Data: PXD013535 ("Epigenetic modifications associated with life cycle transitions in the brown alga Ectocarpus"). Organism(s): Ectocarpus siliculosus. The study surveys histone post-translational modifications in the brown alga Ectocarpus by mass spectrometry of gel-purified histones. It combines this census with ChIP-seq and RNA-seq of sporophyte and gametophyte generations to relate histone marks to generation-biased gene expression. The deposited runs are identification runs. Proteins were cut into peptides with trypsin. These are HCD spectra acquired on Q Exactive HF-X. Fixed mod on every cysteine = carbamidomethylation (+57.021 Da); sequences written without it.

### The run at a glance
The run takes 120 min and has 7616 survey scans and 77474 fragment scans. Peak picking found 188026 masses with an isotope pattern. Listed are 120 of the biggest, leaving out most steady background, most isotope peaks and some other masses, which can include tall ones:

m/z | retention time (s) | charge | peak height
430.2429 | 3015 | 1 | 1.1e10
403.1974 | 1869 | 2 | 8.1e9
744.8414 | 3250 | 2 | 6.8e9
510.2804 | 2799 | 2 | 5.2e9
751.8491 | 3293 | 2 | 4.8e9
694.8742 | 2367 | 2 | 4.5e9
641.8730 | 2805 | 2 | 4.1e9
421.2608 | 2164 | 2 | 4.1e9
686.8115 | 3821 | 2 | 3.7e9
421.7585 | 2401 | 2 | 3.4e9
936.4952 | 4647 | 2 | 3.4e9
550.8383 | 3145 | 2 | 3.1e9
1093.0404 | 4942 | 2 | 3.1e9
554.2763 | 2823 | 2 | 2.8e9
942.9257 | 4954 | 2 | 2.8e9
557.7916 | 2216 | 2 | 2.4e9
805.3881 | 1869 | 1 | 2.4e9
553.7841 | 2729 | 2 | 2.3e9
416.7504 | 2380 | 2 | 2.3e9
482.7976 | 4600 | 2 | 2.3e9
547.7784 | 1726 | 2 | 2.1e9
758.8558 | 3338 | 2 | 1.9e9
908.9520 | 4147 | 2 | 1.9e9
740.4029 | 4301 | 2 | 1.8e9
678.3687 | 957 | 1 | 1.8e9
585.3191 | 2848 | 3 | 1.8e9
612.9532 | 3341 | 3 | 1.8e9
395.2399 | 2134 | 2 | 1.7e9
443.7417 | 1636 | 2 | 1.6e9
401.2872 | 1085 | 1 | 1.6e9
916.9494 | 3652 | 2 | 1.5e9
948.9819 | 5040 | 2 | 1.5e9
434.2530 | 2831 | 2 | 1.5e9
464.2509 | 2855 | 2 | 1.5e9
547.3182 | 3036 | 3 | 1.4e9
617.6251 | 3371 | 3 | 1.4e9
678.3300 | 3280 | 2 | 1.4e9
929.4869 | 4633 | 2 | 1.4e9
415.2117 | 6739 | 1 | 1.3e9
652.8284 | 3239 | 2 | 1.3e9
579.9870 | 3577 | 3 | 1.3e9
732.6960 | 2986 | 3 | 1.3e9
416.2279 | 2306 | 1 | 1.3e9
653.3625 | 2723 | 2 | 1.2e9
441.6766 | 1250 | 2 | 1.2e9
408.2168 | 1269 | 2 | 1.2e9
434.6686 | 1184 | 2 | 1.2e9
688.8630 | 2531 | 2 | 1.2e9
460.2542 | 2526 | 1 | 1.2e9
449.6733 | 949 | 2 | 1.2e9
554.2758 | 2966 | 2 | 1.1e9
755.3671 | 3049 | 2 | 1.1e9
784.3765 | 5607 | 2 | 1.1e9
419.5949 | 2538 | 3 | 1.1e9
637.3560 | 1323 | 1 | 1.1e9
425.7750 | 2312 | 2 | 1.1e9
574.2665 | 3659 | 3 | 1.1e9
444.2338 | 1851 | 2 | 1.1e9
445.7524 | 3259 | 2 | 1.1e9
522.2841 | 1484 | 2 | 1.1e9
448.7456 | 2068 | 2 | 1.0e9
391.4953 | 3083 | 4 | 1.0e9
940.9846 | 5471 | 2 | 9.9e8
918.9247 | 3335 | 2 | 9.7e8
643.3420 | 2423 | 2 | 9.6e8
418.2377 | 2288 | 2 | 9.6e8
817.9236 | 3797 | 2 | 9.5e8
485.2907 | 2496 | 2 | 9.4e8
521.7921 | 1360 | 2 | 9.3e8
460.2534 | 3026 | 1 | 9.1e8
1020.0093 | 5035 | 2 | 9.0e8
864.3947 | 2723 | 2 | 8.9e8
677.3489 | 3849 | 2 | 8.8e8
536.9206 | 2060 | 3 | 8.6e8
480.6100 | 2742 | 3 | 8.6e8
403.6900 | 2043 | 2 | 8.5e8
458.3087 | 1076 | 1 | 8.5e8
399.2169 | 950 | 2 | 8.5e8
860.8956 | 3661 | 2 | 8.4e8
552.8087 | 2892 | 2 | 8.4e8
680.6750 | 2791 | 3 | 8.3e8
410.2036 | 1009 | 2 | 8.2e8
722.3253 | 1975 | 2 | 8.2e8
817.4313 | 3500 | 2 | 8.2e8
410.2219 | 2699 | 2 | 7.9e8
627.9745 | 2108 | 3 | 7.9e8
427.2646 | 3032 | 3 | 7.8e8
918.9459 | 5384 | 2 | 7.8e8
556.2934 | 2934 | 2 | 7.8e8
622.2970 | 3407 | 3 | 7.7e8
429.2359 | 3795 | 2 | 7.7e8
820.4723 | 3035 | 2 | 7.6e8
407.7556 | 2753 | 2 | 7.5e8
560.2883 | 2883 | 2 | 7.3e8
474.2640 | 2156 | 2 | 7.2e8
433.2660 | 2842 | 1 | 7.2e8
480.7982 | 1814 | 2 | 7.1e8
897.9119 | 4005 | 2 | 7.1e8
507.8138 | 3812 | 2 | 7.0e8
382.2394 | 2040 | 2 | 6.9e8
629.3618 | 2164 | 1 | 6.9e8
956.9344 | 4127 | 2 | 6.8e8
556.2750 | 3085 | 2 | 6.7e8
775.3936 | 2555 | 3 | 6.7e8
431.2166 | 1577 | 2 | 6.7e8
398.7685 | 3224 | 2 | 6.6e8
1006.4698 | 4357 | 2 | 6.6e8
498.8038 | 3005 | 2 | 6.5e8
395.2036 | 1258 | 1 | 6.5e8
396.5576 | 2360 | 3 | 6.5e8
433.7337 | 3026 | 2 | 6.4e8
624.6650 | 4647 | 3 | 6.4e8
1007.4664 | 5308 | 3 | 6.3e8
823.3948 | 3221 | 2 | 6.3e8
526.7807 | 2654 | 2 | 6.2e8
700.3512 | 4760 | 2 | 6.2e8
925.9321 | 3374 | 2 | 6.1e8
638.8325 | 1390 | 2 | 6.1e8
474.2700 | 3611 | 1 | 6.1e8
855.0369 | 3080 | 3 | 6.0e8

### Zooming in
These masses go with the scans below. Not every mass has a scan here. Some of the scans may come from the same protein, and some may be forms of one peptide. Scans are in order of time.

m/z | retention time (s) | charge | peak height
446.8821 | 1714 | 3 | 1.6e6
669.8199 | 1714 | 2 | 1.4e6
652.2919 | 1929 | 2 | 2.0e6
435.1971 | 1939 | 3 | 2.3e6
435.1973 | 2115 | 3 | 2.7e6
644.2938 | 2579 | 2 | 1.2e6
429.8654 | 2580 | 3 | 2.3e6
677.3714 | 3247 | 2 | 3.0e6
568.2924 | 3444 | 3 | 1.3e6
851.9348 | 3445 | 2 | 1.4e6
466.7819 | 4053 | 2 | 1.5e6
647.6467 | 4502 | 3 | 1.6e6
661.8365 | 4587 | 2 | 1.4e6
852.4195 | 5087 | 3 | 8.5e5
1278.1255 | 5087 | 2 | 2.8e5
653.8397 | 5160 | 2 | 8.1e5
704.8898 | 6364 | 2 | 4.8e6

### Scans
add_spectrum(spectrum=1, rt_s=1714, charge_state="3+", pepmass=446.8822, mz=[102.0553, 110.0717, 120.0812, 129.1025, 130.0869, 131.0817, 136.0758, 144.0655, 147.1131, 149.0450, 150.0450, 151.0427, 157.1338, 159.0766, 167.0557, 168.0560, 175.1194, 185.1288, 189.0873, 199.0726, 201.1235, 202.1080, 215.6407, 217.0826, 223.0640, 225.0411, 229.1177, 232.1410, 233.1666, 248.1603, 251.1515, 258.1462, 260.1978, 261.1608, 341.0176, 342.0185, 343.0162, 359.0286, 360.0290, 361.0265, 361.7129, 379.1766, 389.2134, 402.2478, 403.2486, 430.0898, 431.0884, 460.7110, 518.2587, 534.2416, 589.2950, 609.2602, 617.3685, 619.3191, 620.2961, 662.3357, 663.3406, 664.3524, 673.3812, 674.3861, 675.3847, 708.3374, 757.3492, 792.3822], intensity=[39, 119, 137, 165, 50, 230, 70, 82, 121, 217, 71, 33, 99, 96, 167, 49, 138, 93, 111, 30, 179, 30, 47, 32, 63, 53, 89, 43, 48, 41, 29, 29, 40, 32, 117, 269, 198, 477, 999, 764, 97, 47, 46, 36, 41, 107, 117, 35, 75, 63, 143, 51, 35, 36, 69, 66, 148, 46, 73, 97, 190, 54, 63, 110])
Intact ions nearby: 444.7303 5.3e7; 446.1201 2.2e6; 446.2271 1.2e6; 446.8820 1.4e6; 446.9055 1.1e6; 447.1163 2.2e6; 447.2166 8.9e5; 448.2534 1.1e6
Marked peaks: 147.1131 y1 +K | 620.2961 y5 | 757.3492 y6 +H | 379.1766 y6²⁺ | 460.7110 y7²⁺ +Y | 534.2416 y8²⁺ +F | 159.0766 b2 +SA | 129.1025 y1-H2O | 130.0869 y1-NH3 | 258.1462 y2-NH3 | 131.0817 a2 | 102.0553 immonium E | 110.0717 immonium H | 120.0812 immonium F | 136.0758 immonium Y
Proposed peptide: SAIFYHSEEQK 0.90

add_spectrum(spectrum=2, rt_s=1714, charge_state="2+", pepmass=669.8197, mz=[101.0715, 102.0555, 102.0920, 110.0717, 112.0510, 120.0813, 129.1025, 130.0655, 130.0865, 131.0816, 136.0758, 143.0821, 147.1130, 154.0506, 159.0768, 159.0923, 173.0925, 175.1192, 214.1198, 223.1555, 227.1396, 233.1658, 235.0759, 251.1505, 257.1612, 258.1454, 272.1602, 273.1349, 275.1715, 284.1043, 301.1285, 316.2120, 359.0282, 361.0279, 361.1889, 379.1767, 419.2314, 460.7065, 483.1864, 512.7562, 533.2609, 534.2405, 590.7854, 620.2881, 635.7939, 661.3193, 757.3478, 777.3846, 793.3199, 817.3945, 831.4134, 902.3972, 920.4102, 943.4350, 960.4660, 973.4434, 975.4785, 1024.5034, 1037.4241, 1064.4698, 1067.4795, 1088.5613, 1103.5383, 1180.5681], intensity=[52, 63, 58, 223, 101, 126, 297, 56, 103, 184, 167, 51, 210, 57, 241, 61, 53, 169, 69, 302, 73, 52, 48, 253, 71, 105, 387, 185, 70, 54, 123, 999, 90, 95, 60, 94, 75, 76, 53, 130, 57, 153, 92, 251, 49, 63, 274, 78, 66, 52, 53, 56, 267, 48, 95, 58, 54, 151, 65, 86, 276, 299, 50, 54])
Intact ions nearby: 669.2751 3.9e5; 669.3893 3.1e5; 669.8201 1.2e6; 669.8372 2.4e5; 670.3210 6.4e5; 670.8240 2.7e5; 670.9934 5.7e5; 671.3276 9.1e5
Same neutral mass as scan 1, at another charge and at about the same time. The peaks in common include scan 1's b2, y1, y5, y6, y6²⁺, y7²⁺ and y8²⁺.
Marked peaks: 147.1130 y1 +K | 275.1715 y2 +Q | 533.2609 y4 +EE | 620.2881 y5 +S | 757.3478 y6 +H | 379.1767 y6²⁺ | 920.4102 y7 +Y | 460.7065 y7²⁺ | 1067.4795 y8 +F | 534.2405 y8²⁺ | 1180.5681 y9 +I | 590.7854 y9²⁺ | 159.0768 b2 +SA | 272.1602 b3 +I | 419.2314 b4 +F | 1064.4698 b9 | 129.1025 y1-H2O | 130.0865 y1-NH3 | 257.1612 y2-H2O | 258.1454 y2-NH3 | 902.3972 y7-H2O | 131.0816 a2 | 273.1349 int YH-CO | 301.1285 int YH | 483.1864 int HSEE | 101.0715 immonium Q | 102.0555 immonium E | 110.0717 immonium H | 120.0813 immonium F | 136.0758 immonium Y
Proposed peptide: SAIFYHSEEQK 0.99

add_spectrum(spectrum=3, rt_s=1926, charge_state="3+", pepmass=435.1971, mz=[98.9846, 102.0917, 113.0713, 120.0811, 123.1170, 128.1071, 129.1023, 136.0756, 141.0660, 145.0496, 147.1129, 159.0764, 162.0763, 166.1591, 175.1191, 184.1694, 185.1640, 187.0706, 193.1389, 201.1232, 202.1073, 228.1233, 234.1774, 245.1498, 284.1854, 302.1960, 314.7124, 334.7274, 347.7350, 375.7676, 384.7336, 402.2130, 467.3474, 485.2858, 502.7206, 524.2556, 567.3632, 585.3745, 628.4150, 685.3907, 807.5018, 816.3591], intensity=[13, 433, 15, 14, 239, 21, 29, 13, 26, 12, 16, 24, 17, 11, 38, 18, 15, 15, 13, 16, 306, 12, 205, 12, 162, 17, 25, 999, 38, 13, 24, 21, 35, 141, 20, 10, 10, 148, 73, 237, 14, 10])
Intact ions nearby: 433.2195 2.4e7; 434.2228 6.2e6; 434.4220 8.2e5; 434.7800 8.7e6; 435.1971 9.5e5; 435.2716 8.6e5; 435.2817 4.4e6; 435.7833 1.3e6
Marked peaks: 175.1191 y1 +R | 816.3591 y6 | 502.7206 y8²⁺ +GM | 187.0706 b2 +AD | 524.2556 y4-CH4SO | 159.0764 a2
Proposed peptide: ADLGMEVM[Oxidation]HER 0.80; ADLGM[Oxidation]EVMHER 0.10
The peaks do not settle the modification site.

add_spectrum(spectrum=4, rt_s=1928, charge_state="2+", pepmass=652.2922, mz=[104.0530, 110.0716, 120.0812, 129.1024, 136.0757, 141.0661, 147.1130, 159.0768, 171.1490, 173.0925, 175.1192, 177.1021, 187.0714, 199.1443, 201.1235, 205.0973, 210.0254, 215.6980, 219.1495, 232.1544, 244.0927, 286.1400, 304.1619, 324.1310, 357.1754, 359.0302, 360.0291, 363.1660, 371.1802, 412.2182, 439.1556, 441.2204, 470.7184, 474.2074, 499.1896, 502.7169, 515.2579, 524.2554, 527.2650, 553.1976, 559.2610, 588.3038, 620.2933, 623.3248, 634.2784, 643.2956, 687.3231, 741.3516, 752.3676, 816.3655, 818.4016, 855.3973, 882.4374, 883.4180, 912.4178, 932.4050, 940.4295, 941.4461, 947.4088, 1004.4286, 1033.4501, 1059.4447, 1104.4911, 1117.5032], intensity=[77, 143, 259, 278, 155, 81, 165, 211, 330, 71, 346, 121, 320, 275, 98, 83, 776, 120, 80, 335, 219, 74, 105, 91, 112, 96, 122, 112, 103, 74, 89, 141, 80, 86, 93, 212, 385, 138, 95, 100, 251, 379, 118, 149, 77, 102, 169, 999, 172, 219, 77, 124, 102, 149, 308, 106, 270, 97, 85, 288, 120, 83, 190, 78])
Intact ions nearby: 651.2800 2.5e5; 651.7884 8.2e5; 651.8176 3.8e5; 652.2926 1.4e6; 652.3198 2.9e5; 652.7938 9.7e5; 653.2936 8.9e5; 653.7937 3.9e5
Marked peaks: 175.1192 y1 +R | 304.1619 y2 +E | 441.2204 y3 +H | 687.3231 y5 +VM[Oxidation] | 816.3655 y6 +E | 947.4088 y7 +M | 474.2074 y7²⁺ | 1004.4286 y8 +G | 502.7169 y8²⁺ | 1117.5032 y9 +L | 559.2610 y9²⁺ | 187.0714 b2 +AD | 357.1754 b4 +LG | 524.2554 y4-CH4SO | 623.3248 y5-CH4SO | 752.3676 y6-CH4SO | 940.4295 y8-CH4SO | 470.7184 y8-CH4SO²⁺ | 527.2650 y9-CH4SO²⁺ | 159.0768 a2 | 620.2933 p-CH4SO²⁺ | 286.1400 int DLG | 104.0530 immonium M | 110.0716 immonium H
Proposed peptide: ADLGMEVM[Oxidation]HER 0.99

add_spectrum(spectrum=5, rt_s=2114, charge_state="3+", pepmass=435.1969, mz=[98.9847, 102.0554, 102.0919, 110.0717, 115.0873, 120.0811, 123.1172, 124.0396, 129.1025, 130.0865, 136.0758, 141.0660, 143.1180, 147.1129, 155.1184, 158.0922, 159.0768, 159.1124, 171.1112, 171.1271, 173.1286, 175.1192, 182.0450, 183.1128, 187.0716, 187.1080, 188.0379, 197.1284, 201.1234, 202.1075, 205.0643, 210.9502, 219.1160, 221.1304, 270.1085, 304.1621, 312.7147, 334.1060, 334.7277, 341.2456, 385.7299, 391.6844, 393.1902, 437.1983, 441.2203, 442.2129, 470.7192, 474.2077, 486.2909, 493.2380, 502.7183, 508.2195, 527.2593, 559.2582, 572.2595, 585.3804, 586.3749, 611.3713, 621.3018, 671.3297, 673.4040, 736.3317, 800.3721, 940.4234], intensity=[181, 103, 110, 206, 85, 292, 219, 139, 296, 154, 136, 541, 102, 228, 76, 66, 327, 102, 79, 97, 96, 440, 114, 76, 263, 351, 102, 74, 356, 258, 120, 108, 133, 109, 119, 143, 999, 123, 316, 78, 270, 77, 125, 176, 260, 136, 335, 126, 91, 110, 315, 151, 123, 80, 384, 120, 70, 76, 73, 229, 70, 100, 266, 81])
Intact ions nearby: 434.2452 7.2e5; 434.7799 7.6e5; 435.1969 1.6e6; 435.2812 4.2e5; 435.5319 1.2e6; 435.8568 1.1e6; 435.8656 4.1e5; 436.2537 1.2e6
Same neutral mass as scan 4, at another charge, but 3 min later. A modification may sit on another residue here, which would move the fragments between the two sites. The peaks in common include scan 4's b2, y1, y2, y3, y7²⁺, y8²⁺ and y9²⁺.
Marked peaks: 175.1192 y1 +R | 304.1621 y2 +E | 441.2203 y3 +H | 572.2595 y4 +M | 671.3297 y5 +V | 800.3721 y6 +E | 474.2077 y7²⁺ +M[Oxidation] | 502.7183 y8²⁺ +G | 559.2582 y9²⁺ +L | 187.0716 b2 +AD | 158.0922 y1-NH3 | 391.6844 y6-H2O²⁺ | 470.7192 y8-CH4SO²⁺ | 527.2593 y9-CH4SO²⁺ | 159.0768 a2 | 334.1060 int GM[Oxidation]E | 102.0554 immonium E | 110.0717 immonium H
Proposed peptide: ADLGM[Oxidation]EVMHER 0.99

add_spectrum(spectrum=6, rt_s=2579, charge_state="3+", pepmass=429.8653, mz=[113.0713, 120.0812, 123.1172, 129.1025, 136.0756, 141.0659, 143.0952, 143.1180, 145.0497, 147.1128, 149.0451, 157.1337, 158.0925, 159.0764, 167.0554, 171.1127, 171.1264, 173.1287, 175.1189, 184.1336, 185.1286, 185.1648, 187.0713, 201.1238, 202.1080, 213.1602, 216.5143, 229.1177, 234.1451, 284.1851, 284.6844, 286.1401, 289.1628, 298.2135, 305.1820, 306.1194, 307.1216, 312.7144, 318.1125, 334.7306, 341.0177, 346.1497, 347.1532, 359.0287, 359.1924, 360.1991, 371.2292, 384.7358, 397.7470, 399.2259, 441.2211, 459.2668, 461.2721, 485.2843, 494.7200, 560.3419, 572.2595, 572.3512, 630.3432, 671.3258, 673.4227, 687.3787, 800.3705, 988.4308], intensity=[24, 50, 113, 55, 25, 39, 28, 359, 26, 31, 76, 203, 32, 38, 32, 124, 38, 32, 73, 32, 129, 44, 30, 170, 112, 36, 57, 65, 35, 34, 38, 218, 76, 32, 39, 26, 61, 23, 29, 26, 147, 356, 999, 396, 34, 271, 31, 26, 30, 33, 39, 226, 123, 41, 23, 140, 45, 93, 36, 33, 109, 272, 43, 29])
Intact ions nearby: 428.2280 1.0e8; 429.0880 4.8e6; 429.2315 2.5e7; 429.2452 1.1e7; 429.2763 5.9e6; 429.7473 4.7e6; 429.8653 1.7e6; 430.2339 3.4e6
Compared with scan 5, this peptide measures about 15.99 Da lighter. Shared peaks include that scan's b2, y1, y3, y4, y5 and y6. Shifted by that mass, divided by the ion's charge: scan 5's y8²⁺ to 494.7200.
Marked peaks: 175.1189 y1 +R | 441.2211 y3 +HE | 572.2595 y4 +M | 671.3258 y5 +V | 800.3705 y6 +E | 988.4308 y8 +GM | 494.7200 y8²⁺ | 187.0713 b2 +AD | 158.0925 y1-NH3 | 159.0764 a2
Proposed peptide: ADLGMEVMHER 0.90
Probably mixed in: ALIVGVASK [z=2] - 147.1128 y1 | 185.1286 b2 | 234.1451 y2 | 298.2135 b3 | 305.1820 y3 | 461.2721 y5 | 560.3419 y6 | 673.4227 y7

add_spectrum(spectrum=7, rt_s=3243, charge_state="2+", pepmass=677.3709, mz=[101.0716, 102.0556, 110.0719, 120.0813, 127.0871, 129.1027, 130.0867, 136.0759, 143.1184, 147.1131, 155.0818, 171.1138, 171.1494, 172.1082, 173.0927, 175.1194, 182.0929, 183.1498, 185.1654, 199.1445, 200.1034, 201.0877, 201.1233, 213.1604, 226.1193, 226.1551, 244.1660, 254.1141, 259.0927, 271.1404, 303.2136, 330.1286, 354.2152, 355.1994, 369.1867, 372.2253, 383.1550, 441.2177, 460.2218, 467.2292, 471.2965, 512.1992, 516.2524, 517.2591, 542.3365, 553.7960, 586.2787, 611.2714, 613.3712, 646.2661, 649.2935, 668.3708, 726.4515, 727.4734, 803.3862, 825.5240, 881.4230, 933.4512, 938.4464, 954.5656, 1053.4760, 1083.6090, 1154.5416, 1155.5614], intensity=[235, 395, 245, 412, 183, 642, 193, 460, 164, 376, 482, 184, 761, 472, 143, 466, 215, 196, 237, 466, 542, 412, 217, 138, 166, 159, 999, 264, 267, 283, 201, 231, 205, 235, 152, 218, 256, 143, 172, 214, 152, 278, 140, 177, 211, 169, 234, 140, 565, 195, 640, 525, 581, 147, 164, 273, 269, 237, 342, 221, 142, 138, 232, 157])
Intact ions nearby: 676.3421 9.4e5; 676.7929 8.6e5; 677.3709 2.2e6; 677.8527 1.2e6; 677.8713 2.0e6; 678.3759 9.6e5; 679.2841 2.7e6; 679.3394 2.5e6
Marked peaks: 147.1131 y1 +K | 244.1660 y2 +P | 372.2253 y3 +Q | 471.2965 y4 +V | 542.3365 y5 +A | 613.3712 y6 +A | 726.4515 y7 +I | 825.5240 y8 +V | 954.5656 y9 +E | 1083.6090 y10 +E | 200.1034 b2 +QA | 271.1404 b3 +A | 129.1027 y1-H2O | 130.0867 y1-NH3 | 226.1551 y2-H2O | 354.2152 y3-H2O | 355.1994 y3-NH3 | 182.0929 b2-H2O | 254.1141 b3-NH3 | 383.1550 b4-NH3 | 512.1992 b5-NH3 | 611.2714 b6-NH3 | 101.0716 a1 | 172.1082 a2 | 668.3708 p-H2O²⁺ | 330.1286 int AEE | 102.0556 immonium E
Proposed peptide: QAAEEVIAAVQPK 0.99

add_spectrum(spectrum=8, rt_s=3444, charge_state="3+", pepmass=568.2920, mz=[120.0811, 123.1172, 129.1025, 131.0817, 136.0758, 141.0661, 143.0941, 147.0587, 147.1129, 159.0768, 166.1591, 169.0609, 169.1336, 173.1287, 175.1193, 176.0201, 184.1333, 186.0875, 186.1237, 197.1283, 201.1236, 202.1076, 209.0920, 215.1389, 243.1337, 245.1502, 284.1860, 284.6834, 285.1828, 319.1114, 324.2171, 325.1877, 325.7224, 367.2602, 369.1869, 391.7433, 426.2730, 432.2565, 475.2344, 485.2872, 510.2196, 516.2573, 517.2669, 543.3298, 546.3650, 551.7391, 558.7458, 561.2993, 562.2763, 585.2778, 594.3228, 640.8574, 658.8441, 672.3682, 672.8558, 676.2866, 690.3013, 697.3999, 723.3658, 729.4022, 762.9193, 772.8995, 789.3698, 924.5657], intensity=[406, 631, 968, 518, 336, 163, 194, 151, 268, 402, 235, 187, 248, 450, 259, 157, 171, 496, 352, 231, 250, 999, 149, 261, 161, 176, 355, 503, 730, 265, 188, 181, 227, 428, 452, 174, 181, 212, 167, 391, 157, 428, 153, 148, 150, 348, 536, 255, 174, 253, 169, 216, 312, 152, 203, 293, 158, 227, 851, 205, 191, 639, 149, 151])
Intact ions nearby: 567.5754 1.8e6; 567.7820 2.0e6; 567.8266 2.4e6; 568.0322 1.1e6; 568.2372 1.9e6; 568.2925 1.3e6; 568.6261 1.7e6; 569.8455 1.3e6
Marked peaks: 175.1193 y1 +R | 432.2565 y4 +SVA | 561.2993 y5 +E | 594.3228 y10²⁺ | 658.8441 y11²⁺ +E | 723.3658 y12²⁺ +E | 772.8995 y13²⁺ +V | 159.0768 b2 +SA | 141.0661 b2-H2O | 131.0817 a2
Proposed peptide: SAVEEDRELLESVAR 0.99

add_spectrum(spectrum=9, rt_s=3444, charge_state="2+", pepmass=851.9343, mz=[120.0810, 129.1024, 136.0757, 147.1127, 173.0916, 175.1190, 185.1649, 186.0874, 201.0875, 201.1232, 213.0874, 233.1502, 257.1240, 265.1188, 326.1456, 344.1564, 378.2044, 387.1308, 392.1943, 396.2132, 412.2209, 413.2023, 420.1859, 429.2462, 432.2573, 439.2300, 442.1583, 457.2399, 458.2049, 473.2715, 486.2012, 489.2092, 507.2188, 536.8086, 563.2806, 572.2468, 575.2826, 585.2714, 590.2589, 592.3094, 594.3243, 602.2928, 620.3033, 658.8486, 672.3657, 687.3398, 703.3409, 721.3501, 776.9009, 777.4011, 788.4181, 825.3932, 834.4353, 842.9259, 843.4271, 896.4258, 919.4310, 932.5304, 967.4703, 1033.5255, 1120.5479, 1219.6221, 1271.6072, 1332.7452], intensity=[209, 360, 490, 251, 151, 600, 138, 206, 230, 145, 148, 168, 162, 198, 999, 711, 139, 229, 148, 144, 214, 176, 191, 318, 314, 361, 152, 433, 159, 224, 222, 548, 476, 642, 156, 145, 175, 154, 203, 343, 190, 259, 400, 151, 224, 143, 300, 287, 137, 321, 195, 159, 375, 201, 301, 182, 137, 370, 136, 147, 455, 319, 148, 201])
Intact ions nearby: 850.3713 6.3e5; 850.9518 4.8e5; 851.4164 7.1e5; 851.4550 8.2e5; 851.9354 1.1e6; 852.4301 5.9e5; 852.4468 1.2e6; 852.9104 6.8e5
Same neutral mass as scan 8, in a different charge state and at about the same time. Recurring here: scan 8's y1, y4, y10²⁺ and y11²⁺.
Marked peaks: 175.1190 y1 +R | 432.2573 y4 +SVA | 536.8086 y9²⁺ | 594.3243 y10²⁺ +D | 658.8486 y11²⁺ +E | 1271.6072 b11 | 563.2806 b10-NH3²⁺ | 842.9259 p-H2O²⁺ | 843.4271 p-NH3²⁺
Proposed peptide: SAVEEDRELLESVAR 0.90

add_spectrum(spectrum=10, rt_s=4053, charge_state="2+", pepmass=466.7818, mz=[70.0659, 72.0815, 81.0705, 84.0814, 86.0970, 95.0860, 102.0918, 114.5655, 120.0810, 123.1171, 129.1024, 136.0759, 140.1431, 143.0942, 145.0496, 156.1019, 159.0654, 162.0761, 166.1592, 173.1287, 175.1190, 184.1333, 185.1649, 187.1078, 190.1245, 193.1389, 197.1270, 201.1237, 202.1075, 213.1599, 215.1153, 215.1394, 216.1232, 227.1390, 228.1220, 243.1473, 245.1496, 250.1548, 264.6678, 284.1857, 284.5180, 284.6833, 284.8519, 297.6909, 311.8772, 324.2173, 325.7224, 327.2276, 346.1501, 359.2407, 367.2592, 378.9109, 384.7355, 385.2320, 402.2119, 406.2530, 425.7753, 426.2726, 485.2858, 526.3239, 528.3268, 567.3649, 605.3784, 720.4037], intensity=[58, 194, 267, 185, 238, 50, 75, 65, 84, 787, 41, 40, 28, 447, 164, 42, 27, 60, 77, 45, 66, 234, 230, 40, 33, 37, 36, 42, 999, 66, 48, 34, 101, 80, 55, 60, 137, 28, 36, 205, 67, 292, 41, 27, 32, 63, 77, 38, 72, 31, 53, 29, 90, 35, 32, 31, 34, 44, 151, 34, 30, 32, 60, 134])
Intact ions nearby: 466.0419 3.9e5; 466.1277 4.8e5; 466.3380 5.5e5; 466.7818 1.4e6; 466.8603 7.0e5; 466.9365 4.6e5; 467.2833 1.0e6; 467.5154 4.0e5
Marked peaks: 175.1190 y1 +R | 359.2407 y3 +LA | 605.3784 y5 +FV | 720.4037 y6 +D | 213.1599 b2 +VL | 185.1649 a2 | 72.0815 immonium V | 86.0970 immonium L/I | 120.0810 immonium F
Proposed peptide: VLDFVLAR 0.98

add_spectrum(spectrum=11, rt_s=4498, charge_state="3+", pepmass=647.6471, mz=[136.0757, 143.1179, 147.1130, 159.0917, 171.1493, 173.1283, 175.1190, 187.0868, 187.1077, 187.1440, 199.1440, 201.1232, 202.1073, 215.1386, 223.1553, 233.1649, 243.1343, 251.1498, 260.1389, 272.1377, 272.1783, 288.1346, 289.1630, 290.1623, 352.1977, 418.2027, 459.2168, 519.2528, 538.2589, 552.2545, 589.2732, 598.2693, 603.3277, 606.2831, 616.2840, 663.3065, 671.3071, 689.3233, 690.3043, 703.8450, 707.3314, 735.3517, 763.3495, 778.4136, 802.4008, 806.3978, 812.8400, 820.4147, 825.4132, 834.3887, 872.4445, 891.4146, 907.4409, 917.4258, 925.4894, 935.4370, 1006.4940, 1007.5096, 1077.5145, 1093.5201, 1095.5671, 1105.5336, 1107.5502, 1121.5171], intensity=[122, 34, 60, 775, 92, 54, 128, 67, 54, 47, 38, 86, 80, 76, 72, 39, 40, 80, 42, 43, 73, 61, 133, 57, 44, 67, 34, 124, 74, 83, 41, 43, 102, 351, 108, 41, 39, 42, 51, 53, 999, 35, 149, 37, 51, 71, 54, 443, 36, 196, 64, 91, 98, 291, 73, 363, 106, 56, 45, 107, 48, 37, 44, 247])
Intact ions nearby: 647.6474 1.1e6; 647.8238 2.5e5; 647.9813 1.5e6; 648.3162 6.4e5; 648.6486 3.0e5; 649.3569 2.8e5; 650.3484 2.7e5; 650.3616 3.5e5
Marked peaks: 175.1190 y1 +R | 289.1630 y2 +N | 418.2027 y3 +E | 519.2528 y4 +T | 606.2831 y5 +S | 707.3314 y6 +T | 820.4147 y7 +I | 1006.4940 y8 +W | 1107.5502 y9 +T | 272.1377 b2 +RD | 616.2840 b5 +WGT | 763.3495 b6 +F | 834.3887 b7 +A | 935.4370 b8 +T | 1121.5171 b9 +W | 689.3233 y6-H2O | 690.3043 y6-NH3 | 802.4008 y7-H2O | 598.2693 b5-H2O | 917.4258 b8-H2O | 459.2168 b8-H2O²⁺ | 552.2545 b9-H2O²⁺ | 806.3978 a7 | 907.4409 a8 | 1093.5201 a9 | 187.1440 int IT-CO | 215.1386 int IT | 260.1389 int TW-CO | 288.1346 int TW | 159.0917 immonium W
Proposed peptide: RDWGTFATWITSTENR 0.99

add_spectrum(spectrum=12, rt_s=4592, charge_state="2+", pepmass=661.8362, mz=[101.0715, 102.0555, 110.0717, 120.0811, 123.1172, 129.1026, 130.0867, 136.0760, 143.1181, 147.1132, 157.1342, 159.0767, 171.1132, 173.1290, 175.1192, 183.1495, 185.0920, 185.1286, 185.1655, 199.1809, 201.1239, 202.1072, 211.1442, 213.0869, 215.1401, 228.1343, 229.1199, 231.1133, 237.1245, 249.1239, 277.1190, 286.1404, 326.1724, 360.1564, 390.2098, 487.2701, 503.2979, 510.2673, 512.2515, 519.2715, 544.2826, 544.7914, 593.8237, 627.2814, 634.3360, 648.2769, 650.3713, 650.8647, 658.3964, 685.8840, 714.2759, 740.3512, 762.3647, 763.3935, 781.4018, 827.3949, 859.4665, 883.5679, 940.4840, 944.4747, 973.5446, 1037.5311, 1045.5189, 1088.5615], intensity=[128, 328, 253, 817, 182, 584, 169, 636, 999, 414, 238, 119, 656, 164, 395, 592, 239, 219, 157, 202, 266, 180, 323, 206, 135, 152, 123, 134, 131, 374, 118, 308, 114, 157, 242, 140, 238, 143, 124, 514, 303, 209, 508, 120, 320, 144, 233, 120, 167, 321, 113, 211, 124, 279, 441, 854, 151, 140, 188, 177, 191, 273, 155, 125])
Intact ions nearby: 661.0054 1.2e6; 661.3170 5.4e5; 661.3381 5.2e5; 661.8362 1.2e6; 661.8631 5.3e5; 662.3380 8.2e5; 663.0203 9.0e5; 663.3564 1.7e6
Marked peaks: 147.1132 y1 +K | 512.2515 y4 +M[Oxidation]FA | 627.2814 y5 +D | 827.3949 y7 +SL | 940.4840 y8 +L | 1037.5311 y9 +P | 519.2715 y9²⁺ | 171.1132 b2 +GI | 286.1404 b3 +D | 129.1026 y1-H2O | 130.0867 y1-NH3 | 201.1239 y2-NH3 | 487.2701 y9-CH4SO²⁺ | 510.2673 y9-H2O²⁺ | 1088.5615 y10-CH4SO | 143.1181 a2 | 326.1724 int IDP | 120.0811 immonium F
Proposed peptide: GIDPLSLDM[Oxidation]FAK 0.99
Probably mixed in: EFTYFMLGASR [z=2] - 175.1192 y1 | 277.1190 b2 | 390.2098 y4 | 503.2979 y5 | 634.3360 y6 | 781.4018 y7 | 1045.5189 y9

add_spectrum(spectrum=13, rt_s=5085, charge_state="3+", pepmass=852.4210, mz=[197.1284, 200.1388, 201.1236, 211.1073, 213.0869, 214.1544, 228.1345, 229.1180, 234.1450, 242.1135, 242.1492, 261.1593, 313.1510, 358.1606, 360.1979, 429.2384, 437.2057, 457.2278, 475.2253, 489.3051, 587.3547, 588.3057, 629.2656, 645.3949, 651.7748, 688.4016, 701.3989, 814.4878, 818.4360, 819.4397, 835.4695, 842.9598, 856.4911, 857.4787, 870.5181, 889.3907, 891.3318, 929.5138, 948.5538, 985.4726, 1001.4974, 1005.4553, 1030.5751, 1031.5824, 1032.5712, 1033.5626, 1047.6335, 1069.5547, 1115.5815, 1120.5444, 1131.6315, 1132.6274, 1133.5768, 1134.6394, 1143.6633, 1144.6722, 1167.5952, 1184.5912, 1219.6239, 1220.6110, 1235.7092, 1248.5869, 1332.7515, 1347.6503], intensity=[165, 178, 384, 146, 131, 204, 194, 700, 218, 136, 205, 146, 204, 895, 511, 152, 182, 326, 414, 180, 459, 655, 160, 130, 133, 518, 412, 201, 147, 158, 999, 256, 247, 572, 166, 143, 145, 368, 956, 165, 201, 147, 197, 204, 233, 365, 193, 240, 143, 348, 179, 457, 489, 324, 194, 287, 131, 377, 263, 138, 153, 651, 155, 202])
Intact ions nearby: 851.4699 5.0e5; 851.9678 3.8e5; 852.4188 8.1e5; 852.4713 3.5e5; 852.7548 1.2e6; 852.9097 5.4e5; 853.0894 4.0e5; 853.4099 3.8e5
Marked peaks: 587.3547 y5 | 688.4016 y6 +T | 835.4695 y7 +F | 948.5538 y8 +L | 1047.6335 y9 +V | 1134.6394 y10 +S | 1235.7092 y11 +T | 889.3907 b9 | 818.4360 y7-NH3 | 242.1135 b3-H2O | 313.1510 b4-H2O
Proposed peptide: SATAQDDVTGDGTTTSVLFTGELLR 0.90

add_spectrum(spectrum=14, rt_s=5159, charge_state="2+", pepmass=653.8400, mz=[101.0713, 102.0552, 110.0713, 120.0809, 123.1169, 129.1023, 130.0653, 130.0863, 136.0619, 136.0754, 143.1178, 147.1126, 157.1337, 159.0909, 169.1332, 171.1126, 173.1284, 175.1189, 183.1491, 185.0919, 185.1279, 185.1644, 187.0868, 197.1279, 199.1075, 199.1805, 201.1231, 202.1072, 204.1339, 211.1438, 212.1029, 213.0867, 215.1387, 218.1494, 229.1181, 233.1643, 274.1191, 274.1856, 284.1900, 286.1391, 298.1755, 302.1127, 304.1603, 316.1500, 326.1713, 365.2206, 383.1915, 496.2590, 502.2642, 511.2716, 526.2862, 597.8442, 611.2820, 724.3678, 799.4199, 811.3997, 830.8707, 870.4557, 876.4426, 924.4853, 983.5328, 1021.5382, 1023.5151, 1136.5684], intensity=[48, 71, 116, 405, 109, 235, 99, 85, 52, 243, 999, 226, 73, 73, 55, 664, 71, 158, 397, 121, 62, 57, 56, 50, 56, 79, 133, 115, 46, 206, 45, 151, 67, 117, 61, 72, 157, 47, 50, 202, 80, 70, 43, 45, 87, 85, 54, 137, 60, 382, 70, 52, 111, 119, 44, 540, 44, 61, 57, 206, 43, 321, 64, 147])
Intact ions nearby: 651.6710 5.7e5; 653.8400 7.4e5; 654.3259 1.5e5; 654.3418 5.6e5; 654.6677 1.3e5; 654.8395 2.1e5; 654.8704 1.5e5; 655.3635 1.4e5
Relative to scan 12, this peptide measures about 15.99 Da lighter. The peaks in common include scan 12's b2, b3 and y1. Moved by the same mass: scan 12's y4 to 496.2590, y5 to 611.2820, y7 to 811.3997, y8 to 924.4853, y9 to 1021.5382.
Marked peaks: 147.1126 y1 +K | 218.1494 y2 +A | 365.2206 y3 +F | 496.2590 y4 +M | 611.2820 y5 +D | 724.3678 y6 +L | 811.3997 y7 +S | 924.4853 y8 +L | 1021.5382 y9 +P | 511.2716 y9²⁺ | 1136.5684 y10 +D | 171.1126 b2 +GI | 286.1391 b3 +D | 383.1915 b4 +P | 129.1023 y1-H2O | 130.0863 y1-NH3 | 201.1231 y2-NH3 | 502.2642 y9-H2O²⁺ | 143.1178 a2 | 183.1491 int PL-CO | 185.0919 int DP-CO | 211.1438 int PL | 213.0867 int DP | 229.1181 int ID | 298.1755 int PLS | 316.1500 int SLD | 326.1713 int IDP | 526.2862 int PLSLD | 120.0809 immonium F
Proposed peptide: GIDPLSLDMFAK 0.99

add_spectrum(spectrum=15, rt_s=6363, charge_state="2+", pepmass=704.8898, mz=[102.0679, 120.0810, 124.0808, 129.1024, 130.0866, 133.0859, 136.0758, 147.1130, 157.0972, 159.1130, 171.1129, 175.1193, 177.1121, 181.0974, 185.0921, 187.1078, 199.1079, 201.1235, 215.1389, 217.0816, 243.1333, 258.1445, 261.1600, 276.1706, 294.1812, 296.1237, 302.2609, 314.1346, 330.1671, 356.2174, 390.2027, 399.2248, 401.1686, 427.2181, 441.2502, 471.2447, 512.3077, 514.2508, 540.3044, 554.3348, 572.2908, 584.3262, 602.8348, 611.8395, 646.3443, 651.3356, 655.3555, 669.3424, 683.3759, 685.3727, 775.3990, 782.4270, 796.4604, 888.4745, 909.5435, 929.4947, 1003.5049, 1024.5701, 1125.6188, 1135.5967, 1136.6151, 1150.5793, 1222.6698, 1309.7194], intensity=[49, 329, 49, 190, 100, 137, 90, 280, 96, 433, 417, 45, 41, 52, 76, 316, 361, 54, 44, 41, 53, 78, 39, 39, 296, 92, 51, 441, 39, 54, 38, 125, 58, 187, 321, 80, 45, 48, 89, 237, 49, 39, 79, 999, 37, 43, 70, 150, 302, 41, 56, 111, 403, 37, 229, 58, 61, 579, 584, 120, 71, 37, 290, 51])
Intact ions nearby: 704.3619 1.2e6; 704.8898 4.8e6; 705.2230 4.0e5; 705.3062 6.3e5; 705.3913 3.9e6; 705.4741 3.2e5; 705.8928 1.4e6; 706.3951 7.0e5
Marked peaks: 147.1130 y1 +K | 294.1812 y2 +F | 441.2502 y3 +F | 554.3348 y4 +I | 683.3759 y5 +E | 796.4604 y6 +L | 909.5435 y7 +L | 1024.5701 y8 +D | 1125.6188 y9 +T | 1222.6698 y10 +P | 611.8395 y10²⁺ | 655.3555 y11²⁺ +S | 187.1078 b2 +VS | 129.1024 y1-H2O | 130.0866 y1-NH3 | 276.1706 y2-H2O | 602.8348 y10-H2O²⁺ | 646.3443 y11-H2O²⁺ | 159.1130 a2 | 157.0972 int SP-CO | 171.1129 int PT-CO | 181.0974 int PT-H2O | 185.0921 int SP | 199.1079 int PT | 215.1389 int LE-CO | 217.0816 int TD | 243.1333 int LE | 261.1600 int IF | 296.1237 int PTD-H2O | 314.1346 int PTD | 330.1671 int TDL | 356.2174 int LLE | 390.2027 int EIF | 401.1686 int SPTD | 427.2181 int PTDL | 471.2447 int DLLE | 540.3044 int PTDLL | 669.3424 int PTDLLE | 120.0810 immonium F
Proposed peptide: VSPTDLLEIFFK 0.99

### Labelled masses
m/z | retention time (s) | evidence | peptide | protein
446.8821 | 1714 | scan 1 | SAIFYHSEEQK | peptide-methionine (S)-S-oxide reductase (D7FUB3)
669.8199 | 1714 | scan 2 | SAIFYHSEEQK | peptide-methionine (S)-S-oxide reductase (D7FUB3)
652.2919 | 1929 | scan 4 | ADLGMEVM[Oxidation]HER | psbA
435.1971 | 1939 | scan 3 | ADLGMEVM[Oxidation]HER (site uncertain) | psbA
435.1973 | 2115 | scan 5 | ADLGM[Oxidation]EVMHER | psbA
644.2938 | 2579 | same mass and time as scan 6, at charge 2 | ADLGMEVMHER | psbA
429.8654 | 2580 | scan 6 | ADLGMEVMHER | psbA
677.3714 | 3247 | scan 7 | QAAEEVIAAVQPK | peptide-methionine (S)-S-oxide reductase (D7FUB3)
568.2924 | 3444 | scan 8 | SAVEEDRELLESVAR | Uncharacterized protein (D8LIP0)
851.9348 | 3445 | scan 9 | SAVEEDRELLESVAR | Uncharacterized protein (D8LIP0)
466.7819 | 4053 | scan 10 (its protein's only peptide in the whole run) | VLDFVLAR | Nucleoside phosphorylase domain-containing protein (D8LCX1) (rests on one peptide)
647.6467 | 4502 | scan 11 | RDWGTFATWITSTENR | psbA
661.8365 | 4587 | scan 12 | GIDPLSLDM[Oxidation]FAK | Uncharacterized protein (D8LIP0)
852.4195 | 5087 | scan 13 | SATAQDDVTGDGTTTSVLFTGELLR | Uncharacterized protein (D8LIP0)
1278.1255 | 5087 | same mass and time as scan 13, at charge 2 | SATAQDDVTGDGTTTSVLFTGELLR | Uncharacterized protein (D8LIP0)
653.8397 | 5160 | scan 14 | GIDPLSLDMFAK | Uncharacterized protein (D8LIP0)
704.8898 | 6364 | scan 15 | VSPTDLLEIFFK | peptide-methionine (S)-S-oxide reductase (D7FUB3)

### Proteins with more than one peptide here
- Scans 1, 2, 7 and 15: 3 peptides of peptide-methionine (S)-S-oxide reductase (Esi_0027_0013, D7FUB3). These scans cover residues 74-85 and 105-128 of its 195 residues.
- Scans 3, 4, 5, 6 and 11: 2 peptides of Photosystem II protein D1 (psbA, P24726). These scans cover residues 12-27 and 324-334 of its 360 residues.
- Scans 8, 9, 12, 13 and 14: 3 peptides of Uncharacterized protein (Esi_0220_0042, D8LIP0). These scans cover residues 81-105, 143-157 and 299-310 of its 545 residues.